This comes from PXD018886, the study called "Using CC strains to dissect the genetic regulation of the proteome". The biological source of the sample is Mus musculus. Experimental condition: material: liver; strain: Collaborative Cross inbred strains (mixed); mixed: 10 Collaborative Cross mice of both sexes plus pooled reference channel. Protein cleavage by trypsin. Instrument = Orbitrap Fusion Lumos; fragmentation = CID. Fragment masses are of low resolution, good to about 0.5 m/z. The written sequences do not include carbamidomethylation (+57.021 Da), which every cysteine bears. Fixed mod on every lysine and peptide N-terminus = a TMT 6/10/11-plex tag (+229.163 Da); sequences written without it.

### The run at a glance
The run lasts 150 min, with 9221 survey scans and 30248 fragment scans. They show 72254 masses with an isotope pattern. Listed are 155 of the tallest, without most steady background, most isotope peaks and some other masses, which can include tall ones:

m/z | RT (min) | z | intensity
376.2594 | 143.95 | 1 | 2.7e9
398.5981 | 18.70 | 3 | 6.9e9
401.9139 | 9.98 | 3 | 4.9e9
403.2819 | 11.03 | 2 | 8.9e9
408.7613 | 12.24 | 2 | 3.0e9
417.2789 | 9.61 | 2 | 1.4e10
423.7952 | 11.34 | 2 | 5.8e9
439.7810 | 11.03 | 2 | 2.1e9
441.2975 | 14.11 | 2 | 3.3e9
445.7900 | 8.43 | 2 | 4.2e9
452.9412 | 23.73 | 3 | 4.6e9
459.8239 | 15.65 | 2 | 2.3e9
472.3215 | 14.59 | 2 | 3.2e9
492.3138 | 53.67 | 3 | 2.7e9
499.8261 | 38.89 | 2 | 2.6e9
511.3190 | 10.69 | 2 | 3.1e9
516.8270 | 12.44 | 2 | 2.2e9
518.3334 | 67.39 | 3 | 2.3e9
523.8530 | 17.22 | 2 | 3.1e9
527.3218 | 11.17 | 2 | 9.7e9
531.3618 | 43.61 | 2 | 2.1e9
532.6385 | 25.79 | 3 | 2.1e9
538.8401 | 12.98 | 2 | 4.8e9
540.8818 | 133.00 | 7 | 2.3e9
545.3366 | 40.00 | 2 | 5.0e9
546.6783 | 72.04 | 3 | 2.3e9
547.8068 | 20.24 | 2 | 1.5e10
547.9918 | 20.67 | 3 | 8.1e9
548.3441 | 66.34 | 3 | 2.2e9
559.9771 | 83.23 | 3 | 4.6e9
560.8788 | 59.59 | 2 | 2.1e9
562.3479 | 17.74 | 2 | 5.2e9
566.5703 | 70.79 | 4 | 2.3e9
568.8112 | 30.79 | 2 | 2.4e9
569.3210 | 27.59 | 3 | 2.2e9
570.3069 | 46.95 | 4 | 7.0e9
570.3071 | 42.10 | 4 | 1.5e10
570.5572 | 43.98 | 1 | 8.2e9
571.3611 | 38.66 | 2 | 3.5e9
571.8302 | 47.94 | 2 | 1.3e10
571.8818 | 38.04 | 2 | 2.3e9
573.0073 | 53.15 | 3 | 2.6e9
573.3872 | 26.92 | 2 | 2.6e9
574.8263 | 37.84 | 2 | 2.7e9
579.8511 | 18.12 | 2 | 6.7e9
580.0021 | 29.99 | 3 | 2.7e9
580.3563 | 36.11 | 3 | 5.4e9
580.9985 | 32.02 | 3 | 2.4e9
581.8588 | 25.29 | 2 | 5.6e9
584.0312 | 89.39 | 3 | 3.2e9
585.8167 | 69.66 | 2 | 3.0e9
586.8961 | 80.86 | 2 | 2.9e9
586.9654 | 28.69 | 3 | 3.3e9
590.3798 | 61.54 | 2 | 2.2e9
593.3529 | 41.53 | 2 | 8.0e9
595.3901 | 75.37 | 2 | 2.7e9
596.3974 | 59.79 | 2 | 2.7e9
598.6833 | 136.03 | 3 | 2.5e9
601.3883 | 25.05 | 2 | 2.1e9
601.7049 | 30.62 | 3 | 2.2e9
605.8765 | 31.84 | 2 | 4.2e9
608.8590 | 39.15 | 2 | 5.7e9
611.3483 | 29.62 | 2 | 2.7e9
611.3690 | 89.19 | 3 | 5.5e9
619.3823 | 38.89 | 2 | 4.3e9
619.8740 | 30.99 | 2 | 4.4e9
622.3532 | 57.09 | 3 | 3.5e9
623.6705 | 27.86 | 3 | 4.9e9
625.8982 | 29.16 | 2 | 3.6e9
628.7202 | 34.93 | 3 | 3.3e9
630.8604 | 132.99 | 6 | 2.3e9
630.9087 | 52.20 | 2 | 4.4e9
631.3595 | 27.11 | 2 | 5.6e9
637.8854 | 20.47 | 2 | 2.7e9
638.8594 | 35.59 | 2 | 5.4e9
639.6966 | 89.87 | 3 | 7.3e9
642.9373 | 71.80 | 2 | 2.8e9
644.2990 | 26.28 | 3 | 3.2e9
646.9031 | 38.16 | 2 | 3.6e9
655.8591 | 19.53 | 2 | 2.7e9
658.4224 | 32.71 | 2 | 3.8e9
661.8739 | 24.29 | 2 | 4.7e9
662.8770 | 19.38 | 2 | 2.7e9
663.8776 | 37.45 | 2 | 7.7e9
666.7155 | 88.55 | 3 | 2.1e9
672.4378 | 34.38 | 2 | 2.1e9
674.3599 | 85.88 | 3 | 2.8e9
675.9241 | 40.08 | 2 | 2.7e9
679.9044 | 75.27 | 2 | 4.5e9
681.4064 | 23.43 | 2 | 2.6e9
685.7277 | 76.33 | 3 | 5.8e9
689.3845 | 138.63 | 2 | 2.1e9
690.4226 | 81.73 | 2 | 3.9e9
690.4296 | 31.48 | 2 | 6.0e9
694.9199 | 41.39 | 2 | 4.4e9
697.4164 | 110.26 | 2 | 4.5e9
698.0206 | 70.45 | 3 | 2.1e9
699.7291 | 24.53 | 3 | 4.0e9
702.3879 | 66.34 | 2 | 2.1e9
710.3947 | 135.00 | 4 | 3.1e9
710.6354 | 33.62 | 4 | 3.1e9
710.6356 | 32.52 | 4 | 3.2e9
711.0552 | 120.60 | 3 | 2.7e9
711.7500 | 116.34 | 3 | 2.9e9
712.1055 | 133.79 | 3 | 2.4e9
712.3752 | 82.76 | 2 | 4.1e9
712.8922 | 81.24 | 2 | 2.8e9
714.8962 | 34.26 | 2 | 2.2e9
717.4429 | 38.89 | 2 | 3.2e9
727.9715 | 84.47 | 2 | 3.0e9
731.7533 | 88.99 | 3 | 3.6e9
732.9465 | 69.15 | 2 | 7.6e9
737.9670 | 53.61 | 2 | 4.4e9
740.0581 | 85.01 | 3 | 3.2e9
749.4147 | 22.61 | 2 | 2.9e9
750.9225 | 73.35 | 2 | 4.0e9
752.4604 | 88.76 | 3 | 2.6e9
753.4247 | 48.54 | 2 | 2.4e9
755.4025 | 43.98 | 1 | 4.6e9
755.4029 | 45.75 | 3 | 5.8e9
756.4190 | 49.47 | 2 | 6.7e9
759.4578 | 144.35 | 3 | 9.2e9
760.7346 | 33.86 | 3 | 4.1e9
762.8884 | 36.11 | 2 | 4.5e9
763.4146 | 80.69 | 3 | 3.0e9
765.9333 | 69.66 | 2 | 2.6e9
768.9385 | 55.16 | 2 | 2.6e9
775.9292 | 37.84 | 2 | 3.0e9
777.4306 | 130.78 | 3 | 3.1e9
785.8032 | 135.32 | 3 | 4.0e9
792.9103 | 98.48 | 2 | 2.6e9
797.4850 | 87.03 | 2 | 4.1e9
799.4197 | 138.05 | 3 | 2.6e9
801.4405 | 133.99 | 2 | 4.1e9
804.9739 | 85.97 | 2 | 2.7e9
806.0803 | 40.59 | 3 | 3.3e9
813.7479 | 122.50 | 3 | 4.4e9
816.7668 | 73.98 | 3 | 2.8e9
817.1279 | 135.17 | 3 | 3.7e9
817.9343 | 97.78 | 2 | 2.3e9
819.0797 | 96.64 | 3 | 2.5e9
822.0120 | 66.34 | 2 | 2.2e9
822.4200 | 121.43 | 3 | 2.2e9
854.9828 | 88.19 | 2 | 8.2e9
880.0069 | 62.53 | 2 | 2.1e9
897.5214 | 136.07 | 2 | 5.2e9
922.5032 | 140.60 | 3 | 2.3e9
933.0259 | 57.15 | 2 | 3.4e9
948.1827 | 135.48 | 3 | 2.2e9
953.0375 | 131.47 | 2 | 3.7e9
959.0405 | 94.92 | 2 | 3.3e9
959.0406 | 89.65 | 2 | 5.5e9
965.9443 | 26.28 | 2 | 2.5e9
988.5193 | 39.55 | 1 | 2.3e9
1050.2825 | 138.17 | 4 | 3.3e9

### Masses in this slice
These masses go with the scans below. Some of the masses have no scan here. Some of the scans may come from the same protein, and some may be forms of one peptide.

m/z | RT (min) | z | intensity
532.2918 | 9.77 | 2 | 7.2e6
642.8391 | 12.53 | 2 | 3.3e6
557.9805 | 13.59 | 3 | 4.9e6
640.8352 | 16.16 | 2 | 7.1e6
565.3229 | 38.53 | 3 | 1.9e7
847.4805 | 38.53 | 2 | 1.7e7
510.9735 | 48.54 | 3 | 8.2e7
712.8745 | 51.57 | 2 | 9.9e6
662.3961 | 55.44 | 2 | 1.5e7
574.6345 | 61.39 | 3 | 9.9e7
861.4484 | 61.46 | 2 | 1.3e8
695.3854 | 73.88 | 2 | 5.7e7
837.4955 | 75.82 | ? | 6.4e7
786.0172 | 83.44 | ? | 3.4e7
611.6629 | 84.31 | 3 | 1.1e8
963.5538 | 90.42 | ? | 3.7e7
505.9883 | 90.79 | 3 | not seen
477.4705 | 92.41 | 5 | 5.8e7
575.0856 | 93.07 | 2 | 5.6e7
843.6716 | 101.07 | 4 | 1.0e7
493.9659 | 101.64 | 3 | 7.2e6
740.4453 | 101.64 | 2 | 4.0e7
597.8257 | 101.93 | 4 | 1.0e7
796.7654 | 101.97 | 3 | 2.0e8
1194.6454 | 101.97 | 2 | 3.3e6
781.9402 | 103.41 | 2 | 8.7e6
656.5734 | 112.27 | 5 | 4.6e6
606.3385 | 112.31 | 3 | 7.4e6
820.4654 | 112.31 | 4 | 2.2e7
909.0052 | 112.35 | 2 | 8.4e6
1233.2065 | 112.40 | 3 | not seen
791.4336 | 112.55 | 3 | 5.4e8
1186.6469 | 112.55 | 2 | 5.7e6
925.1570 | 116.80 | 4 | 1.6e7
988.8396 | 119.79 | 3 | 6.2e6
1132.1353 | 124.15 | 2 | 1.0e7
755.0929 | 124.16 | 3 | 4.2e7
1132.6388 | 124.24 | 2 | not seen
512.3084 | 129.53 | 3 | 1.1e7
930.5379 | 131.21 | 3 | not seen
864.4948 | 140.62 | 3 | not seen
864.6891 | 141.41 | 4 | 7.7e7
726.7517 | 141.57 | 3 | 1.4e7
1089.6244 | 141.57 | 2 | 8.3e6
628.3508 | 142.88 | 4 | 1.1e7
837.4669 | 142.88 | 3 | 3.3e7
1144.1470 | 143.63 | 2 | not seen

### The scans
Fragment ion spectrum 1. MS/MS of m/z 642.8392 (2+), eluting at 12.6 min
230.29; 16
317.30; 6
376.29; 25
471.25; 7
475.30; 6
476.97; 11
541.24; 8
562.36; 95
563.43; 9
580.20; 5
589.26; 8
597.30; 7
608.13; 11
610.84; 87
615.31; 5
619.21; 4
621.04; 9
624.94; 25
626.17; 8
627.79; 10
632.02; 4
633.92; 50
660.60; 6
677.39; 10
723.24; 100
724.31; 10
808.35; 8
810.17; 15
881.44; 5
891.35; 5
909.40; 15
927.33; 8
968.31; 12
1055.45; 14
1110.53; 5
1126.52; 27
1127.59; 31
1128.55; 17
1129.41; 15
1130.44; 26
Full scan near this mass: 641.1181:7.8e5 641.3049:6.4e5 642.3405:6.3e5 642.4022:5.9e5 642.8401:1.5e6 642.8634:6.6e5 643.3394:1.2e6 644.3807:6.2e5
Assigned peaks: 376.29 y1+ +K, 475.30 y2+ +V, 562.36 y3+ +S, 677.39 y4+ +D, 808.35 y5+ +M, 968.31 y6+ +C, 317.30 b1+ +S, 476.97 b2+ +C, 608.13 b3+ +M, 723.24 b4+ +D, 810.17 b5+ +S, 909.40 b6+ +V, 891.35 b6-H2O+, 580.20 a3+, 881.44 a6+, 633.92 prec-H2O++, 563.43 y3+ isotope, 724.31 b4+ isotope
Peptide candidates:
1) SCMDSVK, almost certain
Protein: Receptor activity-modifying protein 2 (Ramp2, Q9WUP0)

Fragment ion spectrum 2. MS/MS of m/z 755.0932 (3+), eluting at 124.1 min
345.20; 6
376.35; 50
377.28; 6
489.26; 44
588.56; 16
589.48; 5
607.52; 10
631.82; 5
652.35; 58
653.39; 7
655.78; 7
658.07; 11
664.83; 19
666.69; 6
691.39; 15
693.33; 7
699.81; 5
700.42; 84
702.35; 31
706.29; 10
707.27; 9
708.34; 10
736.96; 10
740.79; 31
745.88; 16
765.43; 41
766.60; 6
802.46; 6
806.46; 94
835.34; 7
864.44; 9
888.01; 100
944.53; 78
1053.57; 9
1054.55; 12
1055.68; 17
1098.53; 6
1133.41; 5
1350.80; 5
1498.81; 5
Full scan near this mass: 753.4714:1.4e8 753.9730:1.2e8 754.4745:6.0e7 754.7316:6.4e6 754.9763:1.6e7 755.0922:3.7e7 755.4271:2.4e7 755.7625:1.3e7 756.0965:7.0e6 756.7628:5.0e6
Assigned peaks: 376.35 y1+ +K, 489.26 y2+ +I, 652.35 y3+ +Y, 765.43 y4+ +I, 864.44 y5+ +V, 706.29 b4+, 835.34 b5+ +E, 1055.68 b7+ +GY, 607.52 b9++ +GT, 664.83 b10++ +D, 700.42 b11++ +A, 1498.81 b12+ +V, 806.46 b13++ +I, 888.01 b14++ +Y, 944.53 b15++ +I, 655.78 b10-H2O++, 691.39 b11-H2O++, 740.79 b12-H2O++, 377.28 y1+ isotope, 653.39 y3+ isotope, 766.60 y4+ isotope
Peptide candidates:
1) LYSLEGYGTDAVIYIK, almost certain
Protein: [Pyruvate dehydrogenase (acetyl-transferring)] kinase isozyme 1, mitochondrial (Pdk1, Q8BFP9)

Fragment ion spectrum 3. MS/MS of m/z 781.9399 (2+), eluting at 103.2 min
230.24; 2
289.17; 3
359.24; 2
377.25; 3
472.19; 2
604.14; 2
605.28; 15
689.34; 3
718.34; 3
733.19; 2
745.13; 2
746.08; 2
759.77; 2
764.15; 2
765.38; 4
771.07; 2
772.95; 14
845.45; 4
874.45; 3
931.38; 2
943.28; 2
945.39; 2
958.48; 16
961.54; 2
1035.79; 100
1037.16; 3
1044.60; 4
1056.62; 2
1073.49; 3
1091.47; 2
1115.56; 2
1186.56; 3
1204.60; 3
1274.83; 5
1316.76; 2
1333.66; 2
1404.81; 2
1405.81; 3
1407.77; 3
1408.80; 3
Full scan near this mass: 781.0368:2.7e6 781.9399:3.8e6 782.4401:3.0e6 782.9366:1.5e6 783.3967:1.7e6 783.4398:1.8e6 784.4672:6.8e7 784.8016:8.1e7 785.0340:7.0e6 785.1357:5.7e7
Assigned peaks: 289.17 y2+ +NR, 689.34 y6+, 845.45 y8+ +GV, 958.48 y9+ +L, 1073.49 y10+ +D, 1186.56 y11+ +L, 377.25 b1+ +F, 605.28 b3+ +LD, 718.34 b4+ +L, 874.45 b6+ +GV, 961.54 b7+ +S, 1274.83 b10+ +IAE, 1056.62 b8-H2O+, 772.95 prec-H2O++
Peptide candidates:
1) FLDLGVSIAENR, almost certain
Protein: RanBP-type and C3HC4-type zinc finger-containing protein 1 (Rbck1, Q9WUB0)

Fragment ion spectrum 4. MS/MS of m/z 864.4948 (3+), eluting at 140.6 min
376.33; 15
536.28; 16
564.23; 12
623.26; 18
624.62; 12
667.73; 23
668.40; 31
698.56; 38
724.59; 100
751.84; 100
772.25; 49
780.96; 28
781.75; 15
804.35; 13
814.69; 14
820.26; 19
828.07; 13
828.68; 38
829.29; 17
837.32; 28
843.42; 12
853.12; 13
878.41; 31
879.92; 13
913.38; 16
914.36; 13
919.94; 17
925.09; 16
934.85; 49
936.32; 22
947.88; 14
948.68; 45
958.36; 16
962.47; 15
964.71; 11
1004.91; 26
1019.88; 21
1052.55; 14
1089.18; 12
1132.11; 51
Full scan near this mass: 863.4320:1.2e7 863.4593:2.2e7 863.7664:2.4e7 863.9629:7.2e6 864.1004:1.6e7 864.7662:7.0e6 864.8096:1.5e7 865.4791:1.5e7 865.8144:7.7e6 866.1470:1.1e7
Assigned peaks: 376.33 y1+ +K, 536.28 y2+ +C, 623.26 y3+ +S, 724.59 y4+ +T, 837.32 y5+ +L, 936.32 y6+ +V, 913.38 b6+, 698.56 b10++, 772.25 b11++ +F, 828.68 b12++ +I, 878.41 b13++ +V, 934.85 b14++ +L
Peptide candidates:
1) SQEILIPTHFFIVLTSCK, almost certain
Protein: Ectonucleotide pyrophosphatase/phosphodiesterase family member 1 (Enpp1, P06802)

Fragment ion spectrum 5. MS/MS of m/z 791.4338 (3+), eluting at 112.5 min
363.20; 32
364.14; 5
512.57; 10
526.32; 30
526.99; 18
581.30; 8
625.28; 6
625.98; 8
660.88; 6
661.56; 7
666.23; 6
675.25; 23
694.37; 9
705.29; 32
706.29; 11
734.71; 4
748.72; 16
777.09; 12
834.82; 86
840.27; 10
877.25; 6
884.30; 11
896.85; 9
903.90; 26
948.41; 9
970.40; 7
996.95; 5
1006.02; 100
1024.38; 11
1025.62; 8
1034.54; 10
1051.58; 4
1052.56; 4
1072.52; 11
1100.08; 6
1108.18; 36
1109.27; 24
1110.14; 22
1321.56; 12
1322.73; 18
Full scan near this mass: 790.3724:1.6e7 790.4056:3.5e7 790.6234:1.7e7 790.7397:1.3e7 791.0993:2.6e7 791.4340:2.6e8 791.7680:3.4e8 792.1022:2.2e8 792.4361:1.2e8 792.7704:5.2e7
Assigned peaks: 363.20 y3+ +GMR, 705.29 y6+ +VQD, 877.25 y8+ +GD, 1024.38 y9+ +F, 512.57 y9++, 1321.56 y12+ +PTV, 661.56 y12++, 840.27 y13++ +K, 896.85 y14++ +I, 970.40 y15++ +F, 581.30 b3+ +GFF, 694.37 b4+ +I, 1051.58 b5+ +K, 526.32 b5++, 625.28 b7++ +PT, 675.25 b8++ +V, 748.72 b9++ +F, 777.09 b10++ +G, 834.82 b11++ +D, 884.30 b12++ +V, 948.41 b13++ +Q, 1006.02 b14++ +D, 1100.08 b16++ +GM, 364.14 y3+ isotope, 706.29 y6+ isotope
Peptide candidates:
1) GFFIKPTVFGDVQDGMR, almost certain
Protein: Aldehyde dehydrogenase X, mitochondrial (Aldh1b1, Q9CZS1)

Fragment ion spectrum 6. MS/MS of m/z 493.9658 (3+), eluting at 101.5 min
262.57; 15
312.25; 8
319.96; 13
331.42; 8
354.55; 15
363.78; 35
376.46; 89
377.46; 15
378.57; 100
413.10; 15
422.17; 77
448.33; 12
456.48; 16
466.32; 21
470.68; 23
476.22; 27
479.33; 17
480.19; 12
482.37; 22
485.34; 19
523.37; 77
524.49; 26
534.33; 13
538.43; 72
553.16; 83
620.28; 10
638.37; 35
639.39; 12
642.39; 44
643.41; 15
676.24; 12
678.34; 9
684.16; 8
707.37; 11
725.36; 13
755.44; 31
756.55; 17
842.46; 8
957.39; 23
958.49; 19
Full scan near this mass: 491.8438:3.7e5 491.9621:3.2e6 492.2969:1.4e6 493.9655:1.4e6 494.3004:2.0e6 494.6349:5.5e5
Assigned peaks: 376.46 y1+ +K, 523.37 y2+ +F, 638.37 y3+ +D, 725.36 y4+ +S, 456.48 b2+ +LI, 642.39 b4+ +AD, 755.44 b5+ +I, 378.57 b5++, 842.46 b6+ +S, 422.17 b6++, 479.33 b7++ +D, 553.16 b8++ +F, 707.37 y4-H2O+, 377.46 y1+ isotope, 524.49 y2+ isotope, 639.39 y3+ isotope, 643.41 b4+ isotope, 756.55 b5+ isotope
Peptide candidates:
1) LIADISDFK, almost certain
Protein: Kynurenine--oxoglutarate transaminase 1 (Kyat1, Q8BTY1)

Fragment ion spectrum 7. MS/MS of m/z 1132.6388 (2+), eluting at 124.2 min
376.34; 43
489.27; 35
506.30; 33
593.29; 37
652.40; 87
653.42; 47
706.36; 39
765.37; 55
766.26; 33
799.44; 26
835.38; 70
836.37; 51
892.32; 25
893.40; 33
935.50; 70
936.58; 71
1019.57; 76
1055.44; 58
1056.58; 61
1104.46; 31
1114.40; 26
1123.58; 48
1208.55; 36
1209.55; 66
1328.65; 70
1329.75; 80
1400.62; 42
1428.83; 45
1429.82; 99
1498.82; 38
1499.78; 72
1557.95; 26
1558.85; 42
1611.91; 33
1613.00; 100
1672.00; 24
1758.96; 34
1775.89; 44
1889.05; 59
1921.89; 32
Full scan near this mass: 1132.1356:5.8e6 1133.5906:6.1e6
Assigned peaks: 376.34 y1+ +K, 489.27 y2+ +I, 652.40 y3+ +Y, 765.37 y4+ +I, 935.50 y6+ +AV, 1208.55 y9+ +GTD, 1428.83 y11+ +GY, 1557.95 y12+ +E, 506.30 b2+ +LY, 593.29 b3+ +S, 706.36 b4+ +L, 835.38 b5+ +E, 892.32 b6+ +G, 1055.44 b7+ +Y, 1328.65 b10+ +GTD, 1498.82 b12+ +AV, 1611.91 b13+ +I, 653.42 y3+ isotope, 766.26 y4+ isotope
Peptide candidates:
1) LYSLEGYGTDAVIYIK with an M+1 precursor, almost certain
Protein: [Pyruvate dehydrogenase (acetyl-transferring)] kinase isozyme 1, mitochondrial (Pdk1, Q8BFP9)

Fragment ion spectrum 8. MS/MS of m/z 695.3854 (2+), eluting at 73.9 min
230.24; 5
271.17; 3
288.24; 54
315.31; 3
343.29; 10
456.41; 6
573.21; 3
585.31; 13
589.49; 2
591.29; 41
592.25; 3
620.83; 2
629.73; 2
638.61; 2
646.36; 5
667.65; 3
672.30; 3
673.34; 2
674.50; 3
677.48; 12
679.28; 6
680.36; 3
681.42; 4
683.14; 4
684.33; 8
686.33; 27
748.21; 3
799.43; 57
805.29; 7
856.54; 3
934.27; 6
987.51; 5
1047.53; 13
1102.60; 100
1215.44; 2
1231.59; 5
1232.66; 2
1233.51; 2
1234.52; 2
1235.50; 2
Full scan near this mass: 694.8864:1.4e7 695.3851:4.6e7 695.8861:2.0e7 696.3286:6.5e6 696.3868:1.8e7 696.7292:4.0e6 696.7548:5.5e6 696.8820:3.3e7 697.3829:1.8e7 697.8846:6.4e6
Assigned peaks: 288.24 y2+ +LR, 591.29 y5+ +GMD, 805.29 y7+ +VD, 1047.53 y9+ +IE, 343.29 b1+ +I, 456.41 b2+ +I, 585.31 b3+ +E, 684.33 b4+ +V, 799.43 b5+ +D, 856.54 b6+ +G, 987.51 b7+ +M, 1102.60 b8+ +D, 271.17 y2-NH3+, 573.21 y5-H2O+, 315.31 a1+, 686.33 prec-H2O++, 592.25 y5+ isotope
Peptide candidates:
1) IIEVDGMDLR, almost certain
Protein: Multiple PDZ domain protein (Mpdz, Q8VBX6)

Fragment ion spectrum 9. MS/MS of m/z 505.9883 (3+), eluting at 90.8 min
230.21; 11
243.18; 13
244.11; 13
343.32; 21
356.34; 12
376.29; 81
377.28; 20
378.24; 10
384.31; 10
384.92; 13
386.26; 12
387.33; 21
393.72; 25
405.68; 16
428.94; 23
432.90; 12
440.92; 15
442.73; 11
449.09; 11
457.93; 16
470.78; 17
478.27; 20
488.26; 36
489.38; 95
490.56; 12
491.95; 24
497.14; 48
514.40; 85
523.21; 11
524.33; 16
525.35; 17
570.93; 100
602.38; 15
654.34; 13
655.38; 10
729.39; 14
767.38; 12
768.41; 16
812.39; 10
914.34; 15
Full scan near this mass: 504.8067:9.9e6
Assigned peaks: 376.29 y1+ +K, 489.38 y2+ +L, 602.38 y3+ +L, 729.39 b5+, 393.72 b6++ +G, 457.93 b7++ +Q, 514.40 b8++ +L, 570.93 b9++ +L, 356.34 b5-H2O++, 768.41 b6-H2O+, 384.92 b6-H2O++, 377.28 y1+ isotope, 490.56 y2+ isotope
Peptide candidates:
1) GELSIGQLLK, highly likely
Protein: Acyl-coenzyme A thioesterase 11 (Acot11, Q8VHQ9)

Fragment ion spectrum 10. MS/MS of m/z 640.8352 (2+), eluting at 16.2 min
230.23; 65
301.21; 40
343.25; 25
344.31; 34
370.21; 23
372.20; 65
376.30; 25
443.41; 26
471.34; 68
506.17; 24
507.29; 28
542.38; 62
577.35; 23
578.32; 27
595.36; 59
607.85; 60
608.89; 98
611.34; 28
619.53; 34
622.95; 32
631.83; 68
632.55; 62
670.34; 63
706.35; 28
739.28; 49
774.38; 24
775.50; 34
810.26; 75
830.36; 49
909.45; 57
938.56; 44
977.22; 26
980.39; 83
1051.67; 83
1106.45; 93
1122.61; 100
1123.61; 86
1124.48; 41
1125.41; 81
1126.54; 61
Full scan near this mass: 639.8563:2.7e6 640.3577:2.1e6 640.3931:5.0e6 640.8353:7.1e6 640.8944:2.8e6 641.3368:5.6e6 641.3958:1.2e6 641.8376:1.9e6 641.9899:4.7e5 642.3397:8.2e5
Assigned peaks: 611.34 y4+, 739.28 y5+ +Q, 370.21 y5++, 810.26 y6+ +A, 909.45 y7+ +V, 980.39 y8+ +A, 301.21 b1+ +A, 372.20 b2+ +A, 471.34 b3+ +V, 542.38 b4+ +A, 670.34 b5+ +Q, 830.36 b6+ +C, 1106.45 b8+ +FE, 344.31 a2+, 443.41 a3+, 631.83 prec-H2O++
Peptide candidates:
1) AAVAQCFER, almost certain
Protein: Kynurenine--oxoglutarate transaminase 1 (Kyat1, Q8BTY1)

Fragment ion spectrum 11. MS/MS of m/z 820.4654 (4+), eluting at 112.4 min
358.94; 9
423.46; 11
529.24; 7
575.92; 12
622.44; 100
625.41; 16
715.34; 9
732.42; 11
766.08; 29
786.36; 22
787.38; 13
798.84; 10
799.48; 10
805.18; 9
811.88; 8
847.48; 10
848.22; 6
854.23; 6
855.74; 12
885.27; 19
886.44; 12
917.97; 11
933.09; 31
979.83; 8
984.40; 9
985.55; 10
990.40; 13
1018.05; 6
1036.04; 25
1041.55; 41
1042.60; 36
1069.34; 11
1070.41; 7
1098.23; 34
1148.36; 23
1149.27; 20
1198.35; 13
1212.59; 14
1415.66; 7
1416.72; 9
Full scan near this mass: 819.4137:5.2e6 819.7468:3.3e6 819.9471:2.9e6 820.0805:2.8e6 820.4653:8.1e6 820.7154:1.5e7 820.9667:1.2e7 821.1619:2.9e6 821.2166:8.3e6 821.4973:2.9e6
Assigned peaks: 358.94 y4++, 423.46 y5++ +E, 847.48 y11++, 622.44 y13+++ +GI, 990.40 y14++ +D, 1069.34 y16++ +GT, 732.42 y17+++ +G, 1148.36 y18++ +T, 766.08 y18+++, 798.84 y19+++ +V, 855.74 y21+++ +AV, 979.83 y24+++ +GEW, 529.24 b3+ +LGE, 715.34 b4+ +W, 786.36 b5+ +A, 885.27 b6+ +V, 984.40 b7+ +V, 1415.66 b12+, 1036.04 b17++, 787.38 b5+ isotope, 886.44 b6+ isotope
Peptide candidates:
1) LGEWAVVTGGTDGIGKAYAEELAKR, almost certain
Protein: Very-long-chain 3-oxoacyl-CoA reductase (Hsd17b12, O70503)

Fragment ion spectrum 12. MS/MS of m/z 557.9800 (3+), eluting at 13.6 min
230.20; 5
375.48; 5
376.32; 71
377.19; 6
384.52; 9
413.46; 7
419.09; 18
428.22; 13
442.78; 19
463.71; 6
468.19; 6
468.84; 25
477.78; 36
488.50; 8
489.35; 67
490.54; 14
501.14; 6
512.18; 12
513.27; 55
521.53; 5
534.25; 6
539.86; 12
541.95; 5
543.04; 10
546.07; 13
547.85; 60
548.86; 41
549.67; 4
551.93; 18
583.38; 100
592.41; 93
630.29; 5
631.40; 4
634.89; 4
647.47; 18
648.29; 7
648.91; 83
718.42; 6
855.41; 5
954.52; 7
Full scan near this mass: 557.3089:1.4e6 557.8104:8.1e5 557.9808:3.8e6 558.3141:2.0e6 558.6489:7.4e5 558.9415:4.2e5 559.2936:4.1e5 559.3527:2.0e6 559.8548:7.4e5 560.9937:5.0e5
Assigned peaks: 376.32 y1+ +K, 489.35 y2+ +L, 647.47 y4+ +SA, 718.42 y5+ +A, 413.46 b5++, 954.52 b6+ +E, 477.78 b6++, 513.27 b7++ +A, 592.41 b9++ +SA, 648.91 b10++ +L, 468.84 b6-H2O++, 547.85 b8-H2O++, 583.38 b9-H2O++, 551.93 prec-H2O+++, 377.19 y1+ isotope, 490.54 y2+ isotope, 648.29 y4+ isotope
Peptide candidates:
1) HAQVCEASALK, almost certain
Protein: DALR anticodon-binding domain-containing protein 3 (Dalrd3, Q6PJN8)

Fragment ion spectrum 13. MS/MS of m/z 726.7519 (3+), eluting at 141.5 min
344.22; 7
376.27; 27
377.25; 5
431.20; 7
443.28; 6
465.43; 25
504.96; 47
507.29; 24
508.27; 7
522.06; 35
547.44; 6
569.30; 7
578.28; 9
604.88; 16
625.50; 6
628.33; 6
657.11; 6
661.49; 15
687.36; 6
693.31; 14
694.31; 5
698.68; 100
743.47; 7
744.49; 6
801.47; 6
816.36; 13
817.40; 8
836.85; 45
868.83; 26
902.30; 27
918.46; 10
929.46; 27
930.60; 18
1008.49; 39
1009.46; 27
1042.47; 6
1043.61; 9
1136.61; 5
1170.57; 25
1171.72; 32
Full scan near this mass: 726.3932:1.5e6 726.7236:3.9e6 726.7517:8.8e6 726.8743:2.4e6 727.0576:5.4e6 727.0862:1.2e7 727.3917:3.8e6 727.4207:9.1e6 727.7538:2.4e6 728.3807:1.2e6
Assigned peaks: 376.27 y1+ +K, 507.29 y2+ +M, 578.28 y3+ +A, 693.31 y4+ +D, 1008.49 y7+ +PFA, 504.96 y7++, 1136.61 y8+ +Q, 569.30 y8++, 868.83 y14++, 918.46 y15++ +V, 816.36 b6+, 929.46 b7+ +I, 465.43 b7++, 1042.47 b8+ +L, 522.06 b8++, 1170.57 b9+ +Q, 743.47 b12++ +PFA, 836.85 b14++ +DA, 902.30 b15++ +M, 698.68 b11-H2O++, 377.25 y1+ isotope, 508.27 y2+ isotope, 694.31 y4+ isotope, 817.40 b6+ isotope, 930.60 b7+ isotope, 1009.46 y7+ isotope
Peptide candidates:
1) IVGPYGILQPFADAMK, almost certain
Protein: NADH-ubiquinone oxidoreductase chain 1 (Mtnd1, P03888)

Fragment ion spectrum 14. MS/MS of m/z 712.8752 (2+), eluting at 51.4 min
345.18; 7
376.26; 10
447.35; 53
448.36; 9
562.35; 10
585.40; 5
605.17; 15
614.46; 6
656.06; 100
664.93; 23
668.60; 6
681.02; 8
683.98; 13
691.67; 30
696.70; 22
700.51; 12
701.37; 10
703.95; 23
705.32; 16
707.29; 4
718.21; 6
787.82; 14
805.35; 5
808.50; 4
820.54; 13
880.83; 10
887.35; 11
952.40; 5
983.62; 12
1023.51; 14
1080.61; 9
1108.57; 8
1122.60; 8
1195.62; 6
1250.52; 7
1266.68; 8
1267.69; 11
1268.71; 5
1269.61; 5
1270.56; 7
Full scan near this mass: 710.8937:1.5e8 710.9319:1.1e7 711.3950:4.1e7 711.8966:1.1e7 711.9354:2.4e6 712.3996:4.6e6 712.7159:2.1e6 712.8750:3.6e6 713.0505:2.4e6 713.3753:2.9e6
Assigned peaks: 707.29 y6+, 820.54 y7+ +L, 1080.61 y9+ +ME, 345.18 b1+ +D, 605.17 b3+ +ME, 805.35 b5+ +LS, 952.40 b6+ +F, 1023.51 b7+ +A, 1122.60 b8+ +V, 1250.52 b9+ +Q, 700.51 b4-H2O+, 703.95 prec-H2O++
Peptide candidates:
1) DMELSFAVQR, almost certain
Protein: E3 ubiquitin-protein ligase makorin-3 (Mkrn3, Q60764) (or a close relative)

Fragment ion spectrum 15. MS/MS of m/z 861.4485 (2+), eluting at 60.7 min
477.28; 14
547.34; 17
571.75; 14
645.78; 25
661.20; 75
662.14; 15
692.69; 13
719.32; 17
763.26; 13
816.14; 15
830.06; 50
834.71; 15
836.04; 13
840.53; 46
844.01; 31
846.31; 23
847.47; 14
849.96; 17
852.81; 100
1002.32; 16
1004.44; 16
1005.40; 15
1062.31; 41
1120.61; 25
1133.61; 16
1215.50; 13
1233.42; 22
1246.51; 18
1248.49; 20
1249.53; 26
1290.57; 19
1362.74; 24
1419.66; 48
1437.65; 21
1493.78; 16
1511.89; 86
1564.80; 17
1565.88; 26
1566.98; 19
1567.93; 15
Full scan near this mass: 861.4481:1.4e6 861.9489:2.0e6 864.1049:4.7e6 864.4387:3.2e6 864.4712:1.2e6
Assigned peaks: 477.28 y4+, 846.31 y7+ +QQL, 1248.49 y10+ +ECI, 763.26 b4+, 1004.44 b6+ +IQ, 852.81 prec-H2O++, 847.47 y7+ isotope
Peptide candidates:
1) MIECIQQLSQSR, highly likely
Protein: Deoxynucleoside triphosphate triphosphohydrolase SAMHD1 (Samhd1, Q60710)

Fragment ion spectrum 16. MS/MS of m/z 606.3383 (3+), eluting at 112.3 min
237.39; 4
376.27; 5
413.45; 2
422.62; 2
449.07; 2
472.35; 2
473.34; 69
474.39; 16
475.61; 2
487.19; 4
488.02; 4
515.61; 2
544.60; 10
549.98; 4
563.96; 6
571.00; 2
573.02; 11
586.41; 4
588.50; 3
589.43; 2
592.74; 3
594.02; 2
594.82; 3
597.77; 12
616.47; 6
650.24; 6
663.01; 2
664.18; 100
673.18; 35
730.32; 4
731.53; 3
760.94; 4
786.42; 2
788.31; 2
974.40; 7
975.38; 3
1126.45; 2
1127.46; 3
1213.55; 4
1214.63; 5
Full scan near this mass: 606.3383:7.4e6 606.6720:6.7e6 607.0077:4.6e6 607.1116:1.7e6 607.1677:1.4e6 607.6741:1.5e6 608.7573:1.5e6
Assigned peaks: 376.27 y1+ +K, 473.34 y2+ +P, 237.39 y2++, 586.41 y3+ +L, 730.32 y5+ +GS, 788.31 b4+, 974.40 b6+ +N(deam)A, 544.60 b7++ +L, 573.02 b8++ +G, 616.47 b9++ +S, 673.18 b10++ +L, 563.96 b8-H2O++, 1213.55 b9-H2O+, 1214.63 b9-NH3+, 664.18 b10-H2O++, 474.39 y2+ isotope, 975.38 b6+ isotope
Peptide candidates:
1) WDAWN(deam)ALGSLPK, highly likely
Protein: Enoyl-CoA delta isomerase 2 (Eci2, Q9WUR2)

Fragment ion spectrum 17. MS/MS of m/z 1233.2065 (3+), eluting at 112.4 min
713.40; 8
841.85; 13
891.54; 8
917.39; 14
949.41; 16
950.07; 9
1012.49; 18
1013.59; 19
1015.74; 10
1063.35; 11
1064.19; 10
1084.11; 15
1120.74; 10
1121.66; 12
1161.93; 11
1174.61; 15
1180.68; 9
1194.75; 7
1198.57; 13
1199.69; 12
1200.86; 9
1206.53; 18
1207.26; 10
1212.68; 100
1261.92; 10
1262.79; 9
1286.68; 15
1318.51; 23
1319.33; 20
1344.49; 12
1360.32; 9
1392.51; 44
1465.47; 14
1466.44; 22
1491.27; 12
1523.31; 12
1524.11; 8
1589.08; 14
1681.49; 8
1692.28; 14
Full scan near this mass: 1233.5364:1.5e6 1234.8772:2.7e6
Assigned peaks: 1063.35 y8+, 713.40 b5+, 1012.49 b8+ +LAD, 1198.57 b10+ +AD, 841.85 b14++, 891.54 b15++ +V, 949.41 b16++ +D, 1161.93 b19++ +QCH, 1261.92 b21++ +EA, 1318.51 b22++ +L, 1465.47 b24++ +FF, 1120.74 b28+++, 1180.68 b10-H2O+, 1084.11 b18-H2O++, 1392.51 y23-NH3++ or y23-H2O++, 1199.69 b10+ isotope
Peptide candidates:
1) SPSIVLADADM(ox)EHAVDQCHEALFFNMGQCC, highly likely
Protein: Aldehyde dehydrogenase X, mitochondrial (Aldh1b1, Q9CZS1)

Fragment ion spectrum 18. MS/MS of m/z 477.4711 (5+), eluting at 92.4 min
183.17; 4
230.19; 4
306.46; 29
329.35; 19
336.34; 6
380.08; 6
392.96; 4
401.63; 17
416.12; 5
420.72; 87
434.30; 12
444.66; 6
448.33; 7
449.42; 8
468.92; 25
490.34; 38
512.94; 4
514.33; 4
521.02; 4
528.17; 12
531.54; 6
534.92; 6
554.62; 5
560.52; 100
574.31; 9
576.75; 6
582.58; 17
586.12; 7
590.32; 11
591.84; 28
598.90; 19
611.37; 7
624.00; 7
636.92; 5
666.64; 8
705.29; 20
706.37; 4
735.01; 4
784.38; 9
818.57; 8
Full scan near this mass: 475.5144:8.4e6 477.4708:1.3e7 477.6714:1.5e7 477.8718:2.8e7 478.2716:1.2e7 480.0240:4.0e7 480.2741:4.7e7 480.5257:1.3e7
Assigned peaks: 514.33 y4+, 611.37 y5+ +P, 306.46 y5++, 512.94 y8++ +EFH, 666.64 y11++ +GHI, 735.01 y12++ +H, 490.34 y12+++, 528.17 y13+++ +I, 598.90 y15+++ +DP, 329.35 b1+ +V, 590.32 b3+ +FN, 705.29 b4+ +D, 818.57 b12++, 591.84 b13+++ +H, 784.38 b5-H2O+, 560.52 y14+++ or y9-H2O++, 706.37 b4+ isotope
Peptide candidates:
1) VFNDPIHGHIEFHPLLIR, almost certain
Protein: Deoxynucleoside triphosphate triphosphohydrolase SAMHD1 (Samhd1, Q60710)

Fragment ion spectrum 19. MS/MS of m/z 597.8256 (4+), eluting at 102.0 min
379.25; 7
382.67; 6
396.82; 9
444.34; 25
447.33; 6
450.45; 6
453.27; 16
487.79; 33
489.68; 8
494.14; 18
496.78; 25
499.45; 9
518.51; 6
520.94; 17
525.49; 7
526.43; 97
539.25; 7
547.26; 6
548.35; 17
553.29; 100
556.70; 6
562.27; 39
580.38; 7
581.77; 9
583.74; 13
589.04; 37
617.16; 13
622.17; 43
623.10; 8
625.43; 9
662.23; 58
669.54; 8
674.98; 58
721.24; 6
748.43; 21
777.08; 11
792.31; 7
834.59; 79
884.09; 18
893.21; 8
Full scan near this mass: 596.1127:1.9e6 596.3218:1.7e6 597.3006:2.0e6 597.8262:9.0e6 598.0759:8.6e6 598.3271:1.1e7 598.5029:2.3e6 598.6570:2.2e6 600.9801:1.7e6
Against scan 5, this peptide measures about 15.99 Da heavier. Recurring here: scan 5's b5++, b7++, b8++, b9++, b10++, b11++ and b12++. Moved by the same mass, divided by the ion's charge: that scan's y3+ to 379.25, y6+ to 721.24, y8+ to 893.21, y9++ to 520.94, y12++ to 669.54.
Assigned peaks: 379.25 y3+ +GM(ox)R, 494.14 y4+ +D, 622.17 y5+ +Q, 721.24 y6+ +V, 893.21 y8+ +GD, 447.33 y8++, 520.94 y9++ +F, 669.54 y12++ +PTV, 526.43 b5++, 625.43 b7++ +PT, 674.98 b8++ +V, 748.43 b9++ +F, 777.08 b10++ +G, 834.59 b11++ +D, 884.09 b12++ +V, 553.29 a3+, 623.10 y5+ isotope
Peptide candidates:
1) GFFIKPTVFGDVQDGM(ox)R, almost certain
Protein: Aldehyde dehydrogenase X, mitochondrial (Aldh1b1, Q9CZS1)

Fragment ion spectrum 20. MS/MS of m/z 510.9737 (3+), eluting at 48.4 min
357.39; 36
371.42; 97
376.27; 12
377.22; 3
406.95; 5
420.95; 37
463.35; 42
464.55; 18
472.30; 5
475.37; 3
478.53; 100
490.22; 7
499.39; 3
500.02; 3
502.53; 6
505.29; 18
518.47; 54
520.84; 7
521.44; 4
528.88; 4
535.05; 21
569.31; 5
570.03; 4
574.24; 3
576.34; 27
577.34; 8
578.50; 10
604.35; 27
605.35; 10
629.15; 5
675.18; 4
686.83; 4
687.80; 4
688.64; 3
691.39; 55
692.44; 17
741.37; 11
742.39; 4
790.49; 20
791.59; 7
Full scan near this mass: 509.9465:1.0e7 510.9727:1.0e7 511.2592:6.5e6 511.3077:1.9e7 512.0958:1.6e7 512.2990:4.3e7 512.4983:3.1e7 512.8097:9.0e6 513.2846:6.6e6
Assigned peaks: 376.27 y1+ +K, 463.35 y2+ +S, 576.34 y3+ +I, 691.39 y4+ +D, 790.49 y5+ +V, 505.29 b2+ +FQ, 604.35 b3+ +V, 741.37 b4+ +H, 371.42 b4++, 420.95 b5++ +V, 478.53 b6++ +D, 535.05 b7++ +I, 578.50 b8++ +S, 577.34 y3+ isotope, 605.35 b3+ isotope, 692.44 y4+ isotope, 742.39 b4+ isotope, 791.59 y5+ isotope
Peptide candidates:
1) FQVHVDISK, almost certain
Protein: N-myc-interactor (Nmi, O35309)

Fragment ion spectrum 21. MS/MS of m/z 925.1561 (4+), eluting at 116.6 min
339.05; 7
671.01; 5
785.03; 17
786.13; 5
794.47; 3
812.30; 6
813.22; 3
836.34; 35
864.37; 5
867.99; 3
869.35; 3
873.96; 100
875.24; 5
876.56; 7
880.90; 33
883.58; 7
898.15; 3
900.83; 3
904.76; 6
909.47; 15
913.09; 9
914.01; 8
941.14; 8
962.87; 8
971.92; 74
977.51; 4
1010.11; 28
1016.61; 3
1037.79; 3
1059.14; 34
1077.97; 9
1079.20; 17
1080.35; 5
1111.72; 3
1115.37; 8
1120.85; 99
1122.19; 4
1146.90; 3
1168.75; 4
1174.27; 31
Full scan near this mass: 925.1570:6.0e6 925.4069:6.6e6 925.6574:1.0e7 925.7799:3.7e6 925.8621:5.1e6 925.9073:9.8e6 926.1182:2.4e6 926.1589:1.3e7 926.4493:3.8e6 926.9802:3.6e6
Assigned peaks: 339.05 y2+ +CC, 671.01 y5+ +M(ox)GQ, 785.03 y6+ +N, 1079.20 y8+ +FF, 909.47 y14++, 1120.85 y18++, 883.58 b15++, 941.14 b16++ +D, 836.34 b21+++, 873.96 b22+++ +L, 971.92 b24+++ +FF, 1010.11 b25+++ +N, 1059.14 b26+++ +M(ox), 1077.97 b27+++ +G, 1174.27 y9-H2O+, 786.13 y6+ isotope, 1080.35 y8+ isotope
Peptide candidates:
1) SPSIVLADADMEHAVDQCHEALFFNM(ox)GQCC, highly likely
Protein: Aldehyde dehydrogenase X, mitochondrial (Aldh1b1, Q9CZS1)

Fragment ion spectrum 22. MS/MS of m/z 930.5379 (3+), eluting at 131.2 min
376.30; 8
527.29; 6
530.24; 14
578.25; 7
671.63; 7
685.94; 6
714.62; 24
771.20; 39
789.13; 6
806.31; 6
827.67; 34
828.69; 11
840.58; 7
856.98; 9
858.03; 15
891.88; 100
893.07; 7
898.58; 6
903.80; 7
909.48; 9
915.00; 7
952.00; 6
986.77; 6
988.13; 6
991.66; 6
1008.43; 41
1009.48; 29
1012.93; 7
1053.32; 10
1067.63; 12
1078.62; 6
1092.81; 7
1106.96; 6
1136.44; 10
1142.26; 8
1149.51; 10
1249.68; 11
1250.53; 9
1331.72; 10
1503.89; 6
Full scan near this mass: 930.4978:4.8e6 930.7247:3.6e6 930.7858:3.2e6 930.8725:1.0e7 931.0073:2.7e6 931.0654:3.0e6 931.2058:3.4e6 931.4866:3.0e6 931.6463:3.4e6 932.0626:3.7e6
Assigned peaks: 376.30 y1+ +K, 578.25 y3+ +AM, 1008.43 y7+, 1136.44 y8+ +Q, 1249.68 y9+ +L, 840.58 y13++, 1053.32 b6+, 527.29 b6++, 685.94 b9++ +GPY, 714.62 b10++ +G, 771.20 b11++ +I, 827.67 b12++ +L, 891.88 b13++ +Q, 1142.26 b18++, 909.48 y15-H2O++, 1009.48 y7+ isotope, 1250.53 y9+ isotope
Peptide candidates:
1) KGPNVVGPYGILQPFADAMK, almost certain
Protein: a variant or close relative of NADH-ubiquinone oxidoreductase chain 1 (Mtnd1, P03888)

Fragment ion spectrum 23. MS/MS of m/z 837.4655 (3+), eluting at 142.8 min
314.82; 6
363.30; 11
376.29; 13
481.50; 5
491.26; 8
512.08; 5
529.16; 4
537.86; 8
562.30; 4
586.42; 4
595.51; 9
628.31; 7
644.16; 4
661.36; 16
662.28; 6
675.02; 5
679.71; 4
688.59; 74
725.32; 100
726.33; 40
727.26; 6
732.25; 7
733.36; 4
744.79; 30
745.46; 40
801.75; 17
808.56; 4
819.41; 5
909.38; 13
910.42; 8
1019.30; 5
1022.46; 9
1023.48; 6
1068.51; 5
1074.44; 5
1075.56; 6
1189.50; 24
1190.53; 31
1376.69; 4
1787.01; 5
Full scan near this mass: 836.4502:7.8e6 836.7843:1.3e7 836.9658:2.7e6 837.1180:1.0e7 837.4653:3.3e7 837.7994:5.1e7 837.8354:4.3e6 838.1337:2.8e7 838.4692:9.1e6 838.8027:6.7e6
Assigned peaks: 376.29 y1+ +K, 491.26 y2+ +D, 628.31 y3+ +H, 314.82 y3++, 725.32 y4+ +P, 363.30 y4++, 909.38 y6+ +AL, 1022.46 y7+ +L, 512.08 y7++, 562.30 b3+ +ANF, 732.25 b5+ +VA, 1074.44 b8+ +NDL, 537.86 b8++, 1189.50 b9+ +D, 595.51 b9++, 688.59 b10++ +W, 744.79 b11++ +L, 801.75 b12++ +L, 1068.51 b17++, 586.42 b9-H2O++, 661.36 b4+ or y9++, 726.33 y4+ isotope, 733.36 b5+ isotope, 910.42 y6+ isotope, 1023.48 y7+ isotope
Peptide candidates:
1) ANFVANDLDWLLALPHDK, almost certain
Protein: Activating signal cointegrator 1 complex subunit 2 (Ascc2, Q91WR3)

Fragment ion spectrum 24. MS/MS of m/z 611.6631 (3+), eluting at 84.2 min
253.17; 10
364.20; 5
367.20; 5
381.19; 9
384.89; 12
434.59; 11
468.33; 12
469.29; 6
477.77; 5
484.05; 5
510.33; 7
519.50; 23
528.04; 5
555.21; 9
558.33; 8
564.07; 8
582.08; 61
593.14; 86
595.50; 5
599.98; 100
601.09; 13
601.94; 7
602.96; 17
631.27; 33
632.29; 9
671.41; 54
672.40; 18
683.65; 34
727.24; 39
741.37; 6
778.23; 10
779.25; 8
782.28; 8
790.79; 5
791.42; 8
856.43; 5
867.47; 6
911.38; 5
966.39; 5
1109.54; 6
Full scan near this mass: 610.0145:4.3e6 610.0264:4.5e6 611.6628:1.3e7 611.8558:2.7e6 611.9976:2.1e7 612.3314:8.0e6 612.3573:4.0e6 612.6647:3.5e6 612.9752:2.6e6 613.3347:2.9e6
Assigned peaks: 253.17 y2+ +PH, 381.19 y3+ +Q, 468.33 y4+ +S, 631.27 y5+ +Y, 778.23 y6+ +F, 966.39 y8+ +ST, 582.08 y10++ +PV, 558.33 b4+, 671.41 b5+ +I, 384.89 b6++ +P, 867.47 b7+ +V, 434.59 b7++, 477.77 b8++ +S, 683.65 b11++ +TFY, 727.24 b12++ +S, 791.42 b13++ +Q, 364.20 y3-NH3+, 519.50 b9-H2O++, 593.14 b10-H2O++, 632.29 y5+ isotope, 672.40 b5+ isotope
Peptide candidates:
1) GLSAIPVSTFYSQPH, almost certain
Protein: Kynurenine--oxoglutarate transaminase 1 (Kyat1, Q8BTY1)

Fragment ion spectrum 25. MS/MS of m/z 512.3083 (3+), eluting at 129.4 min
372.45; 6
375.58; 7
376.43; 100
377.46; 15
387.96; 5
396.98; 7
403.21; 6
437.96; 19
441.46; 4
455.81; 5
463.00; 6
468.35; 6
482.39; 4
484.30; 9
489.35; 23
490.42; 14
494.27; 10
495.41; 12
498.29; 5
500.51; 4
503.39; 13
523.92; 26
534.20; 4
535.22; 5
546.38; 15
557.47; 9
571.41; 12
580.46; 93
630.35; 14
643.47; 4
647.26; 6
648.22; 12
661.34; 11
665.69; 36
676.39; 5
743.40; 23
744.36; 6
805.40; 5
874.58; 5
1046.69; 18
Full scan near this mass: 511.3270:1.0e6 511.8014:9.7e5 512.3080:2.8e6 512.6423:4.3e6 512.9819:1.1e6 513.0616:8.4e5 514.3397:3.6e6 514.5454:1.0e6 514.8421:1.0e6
Assigned peaks: 376.43 y1+ +K, 489.35 y2+ +L, 546.38 y3+ +G, 661.34 y4+ +D, 396.98 y5++ +M, 630.35 b4+, 743.40 b5+ +L, 372.45 b5++, 874.58 b6+ +M, 437.96 b6++, 495.41 b7++ +D, 1046.69 b8+ +G, 523.92 b8++, 580.46 b9++ +L, 643.47 y4-H2O+, 571.41 b9-H2O++, 377.46 y1+ isotope, 744.36 b5+ isotope
Peptide candidates:
1) LVGMLMDGLK, almost certain
Protein: Ectonucleotide pyrophosphatase/phosphodiesterase family member 1 (Enpp1, P06802)

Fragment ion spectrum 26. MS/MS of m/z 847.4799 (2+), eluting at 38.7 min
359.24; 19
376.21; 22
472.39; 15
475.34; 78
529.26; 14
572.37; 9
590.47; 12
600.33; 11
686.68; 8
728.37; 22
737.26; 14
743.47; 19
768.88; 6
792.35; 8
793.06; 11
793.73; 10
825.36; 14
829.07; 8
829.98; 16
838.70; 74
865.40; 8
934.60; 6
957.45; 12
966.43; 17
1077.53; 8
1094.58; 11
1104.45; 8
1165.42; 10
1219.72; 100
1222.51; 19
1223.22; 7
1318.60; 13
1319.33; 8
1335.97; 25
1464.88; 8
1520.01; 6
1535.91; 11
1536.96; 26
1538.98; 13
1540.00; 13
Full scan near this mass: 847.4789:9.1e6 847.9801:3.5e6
Assigned peaks: 376.21 y1+ +K, 475.34 y2+ +V, 590.47 y3+ +D, 737.26 y4+ +F, 865.40 y5+ +Q, 966.43 y6+ +T, 1094.58 y7+ +Q, 1165.42 y8+ +A, 1222.51 y9+ +G, 359.24 b1+ +E, 472.39 b2+ +L, 529.26 b3+ +G, 600.33 b4+ +A, 728.37 b5+ +Q, 957.45 b7+ +TQ, 1104.45 b8+ +F, 1219.72 b9+ +D, 1318.60 b10+ +V, 1077.53 y7-NH3+, 572.37 a4+ or y3-H2O+, 838.70 prec-H2O++
Peptide candidates:
1) ELGAQTQFDVK, almost certain
Protein: Eukaryotic translation initiation factor 5 (Eif5, P59325)

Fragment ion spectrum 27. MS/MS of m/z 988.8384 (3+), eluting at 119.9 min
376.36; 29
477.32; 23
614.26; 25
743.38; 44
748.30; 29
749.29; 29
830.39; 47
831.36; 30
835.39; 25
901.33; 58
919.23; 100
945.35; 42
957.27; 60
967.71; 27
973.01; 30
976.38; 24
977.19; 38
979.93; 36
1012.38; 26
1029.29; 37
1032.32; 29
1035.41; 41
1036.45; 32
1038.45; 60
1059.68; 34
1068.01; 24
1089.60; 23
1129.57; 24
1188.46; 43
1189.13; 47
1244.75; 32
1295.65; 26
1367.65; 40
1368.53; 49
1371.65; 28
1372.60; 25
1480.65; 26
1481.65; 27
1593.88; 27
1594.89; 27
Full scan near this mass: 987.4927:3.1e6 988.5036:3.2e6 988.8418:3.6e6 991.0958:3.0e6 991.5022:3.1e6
Assigned peaks: 376.36 y1+ +K, 477.32 y2+ +T, 614.26 y3+ +H, 743.38 y4+ +E, 830.39 y5+ +S, 901.33 y6+ +A, 1029.29 y7+ +Q, 1371.65 y10+ +NEV, 748.30 b4+, 835.39 b5+ +S, 1035.41 b7+ +SL, 1367.65 b10+ +CGD, 1480.65 b11+ +L, 1593.88 b12+ +L, 919.23 b14++ +NE, 1032.32 b16++ +VQ, 1068.01 b17++ +A, 1244.75 b20++ +SEH, 1012.38 y7-NH3+, 831.36 y5+ isotope, 1036.45 b7+ isotope, 1372.60 y10+ isotope, 1481.65 b11+ isotope, 1594.89 b12+ isotope
Peptide candidates:
1) ELFESSLCGDLLNEVQASEHTK, almost certain
Protein: Histone-lysine N-methyltransferase NSD3 (Nsd3, Q6P2L6)

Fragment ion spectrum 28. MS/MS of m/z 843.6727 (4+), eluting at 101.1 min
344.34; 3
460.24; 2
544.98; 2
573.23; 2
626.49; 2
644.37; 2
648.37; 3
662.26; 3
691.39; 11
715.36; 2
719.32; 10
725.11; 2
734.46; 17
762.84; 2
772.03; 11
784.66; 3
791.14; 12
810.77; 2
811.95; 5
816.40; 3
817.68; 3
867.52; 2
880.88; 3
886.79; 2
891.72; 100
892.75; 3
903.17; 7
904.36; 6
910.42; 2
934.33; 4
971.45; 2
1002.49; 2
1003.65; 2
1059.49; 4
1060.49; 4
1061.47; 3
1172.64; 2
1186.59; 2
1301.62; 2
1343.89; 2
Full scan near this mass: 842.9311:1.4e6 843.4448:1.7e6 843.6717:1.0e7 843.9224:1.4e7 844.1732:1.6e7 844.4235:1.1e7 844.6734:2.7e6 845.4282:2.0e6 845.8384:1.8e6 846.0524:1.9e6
Assigned peaks: 460.24 y4+, 644.37 y6+ +AL, 715.36 y7+ +A, 816.40 y8+ +T, 1002.49 y9+ +W, 1059.49 y10+ +G, 1172.64 y11+ +L, 1301.62 y12+ +E, 344.34 b4++, 544.98 b8++, 719.32 b11++ +YAN, 903.17 b15++, 691.39 b17+++ +HE, 734.46 b18+++ +E, 772.03 b19+++ +L, 791.14 b20+++ +G, 1060.49 y10+ isotope
Peptide candidates:
1) REGDVAACYANPSLAHEELGWTAALGLDR, almost certain
Protein: UDP-glucose 4-epimerase (Gale, Q8R059)

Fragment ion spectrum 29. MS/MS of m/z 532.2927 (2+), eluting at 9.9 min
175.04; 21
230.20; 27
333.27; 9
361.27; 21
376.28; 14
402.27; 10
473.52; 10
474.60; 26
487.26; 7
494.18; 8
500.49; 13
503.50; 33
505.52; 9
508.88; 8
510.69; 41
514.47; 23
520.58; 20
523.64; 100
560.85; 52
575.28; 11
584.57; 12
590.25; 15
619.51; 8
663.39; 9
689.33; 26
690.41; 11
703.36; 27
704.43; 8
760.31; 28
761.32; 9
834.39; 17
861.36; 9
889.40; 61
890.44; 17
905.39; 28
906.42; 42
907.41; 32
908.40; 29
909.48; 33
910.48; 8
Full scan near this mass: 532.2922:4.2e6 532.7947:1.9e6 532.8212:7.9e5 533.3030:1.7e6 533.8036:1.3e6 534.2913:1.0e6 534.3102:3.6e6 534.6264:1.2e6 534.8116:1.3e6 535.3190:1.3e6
Assigned peaks: 175.04 y1+ +R, 575.28 y5+, 703.36 y6+ +Q, 361.27 b1+ +M, 689.33 b4+ +QSI, 760.31 b5+ +A, 889.40 b6+ +E, 333.27 a1+, 523.64 prec-H2O++, 690.41 b4+ isotope, 704.43 y6+ isotope, 761.32 b5+ isotope, 890.44 b6+ isotope
Peptide candidates:
1) MQSIAER, highly likely
Protein: Gamma-tubulin complex component 5 (Tubgcp5, Q8BKN5)

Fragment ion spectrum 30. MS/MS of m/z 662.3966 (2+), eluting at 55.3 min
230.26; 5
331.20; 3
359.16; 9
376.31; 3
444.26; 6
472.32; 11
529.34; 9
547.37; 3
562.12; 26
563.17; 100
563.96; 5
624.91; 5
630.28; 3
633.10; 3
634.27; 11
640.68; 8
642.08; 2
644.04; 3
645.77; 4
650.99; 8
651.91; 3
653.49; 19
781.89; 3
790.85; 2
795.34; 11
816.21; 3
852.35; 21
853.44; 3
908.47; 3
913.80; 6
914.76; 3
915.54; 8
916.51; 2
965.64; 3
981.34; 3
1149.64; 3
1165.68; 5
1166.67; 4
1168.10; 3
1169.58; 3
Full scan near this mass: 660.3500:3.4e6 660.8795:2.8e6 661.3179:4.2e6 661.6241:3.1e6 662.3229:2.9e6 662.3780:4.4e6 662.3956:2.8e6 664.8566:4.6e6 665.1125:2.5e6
Assigned peaks: 529.34 y4+, 852.35 y7+ +PPE, 965.64 y8+ +L, 359.16 b1+ +E, 472.32 b2+ +L, 795.34 b5+ +PPE, 908.47 b6+ +L, 1149.64 b8+ +QI, 331.20 a1+, 444.26 a2+, 653.49 prec-H2O++, 853.44 y7+ isotope
Peptide candidates:
1) ELPPELQIR, almost certain
Protein: E3 ubiquitin-protein ligase UBR1 (Ubr1, O70481)

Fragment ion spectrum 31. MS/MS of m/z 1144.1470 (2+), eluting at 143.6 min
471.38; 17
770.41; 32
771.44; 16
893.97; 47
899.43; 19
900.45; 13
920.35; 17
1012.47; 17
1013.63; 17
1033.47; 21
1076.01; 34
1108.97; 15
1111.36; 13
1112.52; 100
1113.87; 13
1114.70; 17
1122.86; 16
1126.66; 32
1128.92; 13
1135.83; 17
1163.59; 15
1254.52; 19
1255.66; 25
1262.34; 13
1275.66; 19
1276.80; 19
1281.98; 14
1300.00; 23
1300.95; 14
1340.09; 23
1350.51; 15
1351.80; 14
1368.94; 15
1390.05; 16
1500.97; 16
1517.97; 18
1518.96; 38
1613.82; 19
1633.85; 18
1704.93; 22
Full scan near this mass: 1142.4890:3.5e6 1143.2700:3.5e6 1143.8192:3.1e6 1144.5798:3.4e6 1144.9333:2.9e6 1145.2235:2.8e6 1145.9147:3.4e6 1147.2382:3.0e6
Assigned peaks: 920.35 y8+, 1033.47 y9+ +I, 1275.66 y11+ +LE, 1517.97 y13+ +EL, 471.38 b2+ +LQ, 770.41 b5+ +IAD, 899.43 b6+ +E, 1012.47 b7+ +L, 1254.52 b9+ +LE, 771.44 b5+ isotope, 900.45 b6+ isotope, 1276.80 y11+ isotope
Peptide candidates:
1) LQIADELLEINGQILYGR, highly likely
Protein: Multiple PDZ domain protein (Mpdz, Q8VBX6)

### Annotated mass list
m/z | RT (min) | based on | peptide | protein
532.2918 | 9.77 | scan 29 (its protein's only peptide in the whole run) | MQSIAER | Tubgcp5 (rests on one peptide)
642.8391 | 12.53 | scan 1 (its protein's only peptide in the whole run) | SCMDSVK | Ramp2 (rests on one peptide)
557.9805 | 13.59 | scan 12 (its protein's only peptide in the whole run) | HAQVCEASALK | Dalrd3 (rests on one peptide)
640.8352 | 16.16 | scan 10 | AAVAQCFER | Kyat1
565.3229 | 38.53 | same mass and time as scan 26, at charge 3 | ELGAQTQFDVK | Eif5
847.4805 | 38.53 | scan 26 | ELGAQTQFDVK | Eif5
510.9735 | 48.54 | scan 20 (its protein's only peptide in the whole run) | FQVHVDISK | Nmi (rests on one peptide)
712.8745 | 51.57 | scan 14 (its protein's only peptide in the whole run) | DMELSFAVQR | Mkrn3 (or a close relative) (rests on one peptide)
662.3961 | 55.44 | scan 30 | ELPPELQIR | Ubr1
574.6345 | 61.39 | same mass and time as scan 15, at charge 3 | MIECIQQLSQSR | Samhd1
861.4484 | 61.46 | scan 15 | MIECIQQLSQSR | Samhd1
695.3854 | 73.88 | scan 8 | IIEVDGMDLR | Mpdz
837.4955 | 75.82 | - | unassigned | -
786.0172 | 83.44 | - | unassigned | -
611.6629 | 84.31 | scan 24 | GLSAIPVSTFYSQPH | Kyat1
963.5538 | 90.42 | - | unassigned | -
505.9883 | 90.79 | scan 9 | GELSIGQLLK | Acot11
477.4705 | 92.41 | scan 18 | VFNDPIHGHIEFHPLLIR | Samhd1
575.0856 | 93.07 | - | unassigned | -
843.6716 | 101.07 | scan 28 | REGDVAACYANPSLAHEELGWTAALGLDR | Gale
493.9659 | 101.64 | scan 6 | LIADISDFK | Kyat1
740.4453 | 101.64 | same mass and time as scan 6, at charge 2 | LIADISDFK | Kyat1
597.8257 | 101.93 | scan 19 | GFFIKPTVFGDVQDGM(ox)R | Aldh1b1
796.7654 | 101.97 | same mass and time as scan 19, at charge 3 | GFFIKPTVFGDVQDGM(ox)R | Aldh1b1
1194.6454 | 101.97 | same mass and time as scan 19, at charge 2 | GFFIKPTVFGDVQDGM(ox)R | Aldh1b1
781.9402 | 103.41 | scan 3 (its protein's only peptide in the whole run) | FLDLGVSIAENR | Rbck1 (rests on one peptide)
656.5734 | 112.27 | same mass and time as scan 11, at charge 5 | LGEWAVVTGGTDGIGKAYAEELAKR | Hsd17b12
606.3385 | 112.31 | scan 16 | WDAWN(deam)ALGSLPK | Eci2
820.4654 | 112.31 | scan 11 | LGEWAVVTGGTDGIGKAYAEELAKR | Hsd17b12
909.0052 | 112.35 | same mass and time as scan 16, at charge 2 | WDAWN(deam)ALGSLPK | Eci2
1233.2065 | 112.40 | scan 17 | SPSIVLADADM(ox)EHAVDQCHEALFFNMGQCC | Aldh1b1
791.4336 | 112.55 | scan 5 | GFFIKPTVFGDVQDGMR | Aldh1b1
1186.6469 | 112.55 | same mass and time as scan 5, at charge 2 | GFFIKPTVFGDVQDGMR | Aldh1b1
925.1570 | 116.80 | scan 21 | SPSIVLADADMEHAVDQCHEALFFNM(ox)GQCC | Aldh1b1
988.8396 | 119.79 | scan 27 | ELFESSLCGDLLNEVQASEHTK | Nsd3
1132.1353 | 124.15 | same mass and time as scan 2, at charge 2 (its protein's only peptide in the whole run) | LYSLEGYGTDAVIYIK | Pdk1 (rests on one peptide)
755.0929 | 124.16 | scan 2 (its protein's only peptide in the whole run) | LYSLEGYGTDAVIYIK | Pdk1 (rests on one peptide)
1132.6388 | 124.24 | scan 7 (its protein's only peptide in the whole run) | LYSLEGYGTDAVIYIK with an M+1 precursor | Pdk1 (rests on one peptide)
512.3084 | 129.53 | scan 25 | LVGMLMDGLK | Enpp1
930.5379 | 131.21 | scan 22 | KGPNVVGPYGILQPFADAMK | a variant or close relative of Mtnd1
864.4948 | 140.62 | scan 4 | SQEILIPTHFFIVLTSCK | Enpp1
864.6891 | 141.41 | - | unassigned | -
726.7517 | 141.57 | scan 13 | IVGPYGILQPFADAMK | Mtnd1
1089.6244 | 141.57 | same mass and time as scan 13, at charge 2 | IVGPYGILQPFADAMK | Mtnd1
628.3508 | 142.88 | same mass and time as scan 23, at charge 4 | ANFVANDLDWLLALPHDK | Ascc2
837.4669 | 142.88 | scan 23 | ANFVANDLDWLLALPHDK | Ascc2
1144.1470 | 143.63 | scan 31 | LQIADELLEINGQILYGR | Mpdz

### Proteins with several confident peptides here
- Scans 4 and 25: 2 peptides of Ectonucleotide pyrophosphatase/phosphodiesterase family member 1 (Enpp1, P06802). These scans cover residues 381-390 and 803-820 of its 906 residues.
- Scans 5, 17, 19 and 21: 2 peptides of Aldehyde dehydrogenase X, mitochondrial (Aldh1b1, Q9CZS1). These scans cover residues 292-321 and 397-413 of its 519 residues.
- Scans 6, 10 and 24: 3 peptides of Kynurenine--oxoglutarate transaminase 1 (Kyat1, Q8BTY1). These scans cover residues 286-294, 340-348 and 375-389 of its 424 residues.
- Scans 8 and 31: 2 peptides of Multiple PDZ domain protein (Mpdz, Q8VBX6). These scans cover residues 1196-1205 and 1380-1397 of its 2055 residues.
- Scans 13 and 22: 2 peptides of NADH-ubiquinone oxidoreductase chain 1 (Mtnd1, P03888) or of its close relatives.
- Scans 15 and 18: 2 peptides of Deoxynucleoside triphosphate triphosphohydrolase SAMHD1 (Samhd1, Q60710). These scans cover residues 132-143 and 149-166 of its 658 residues.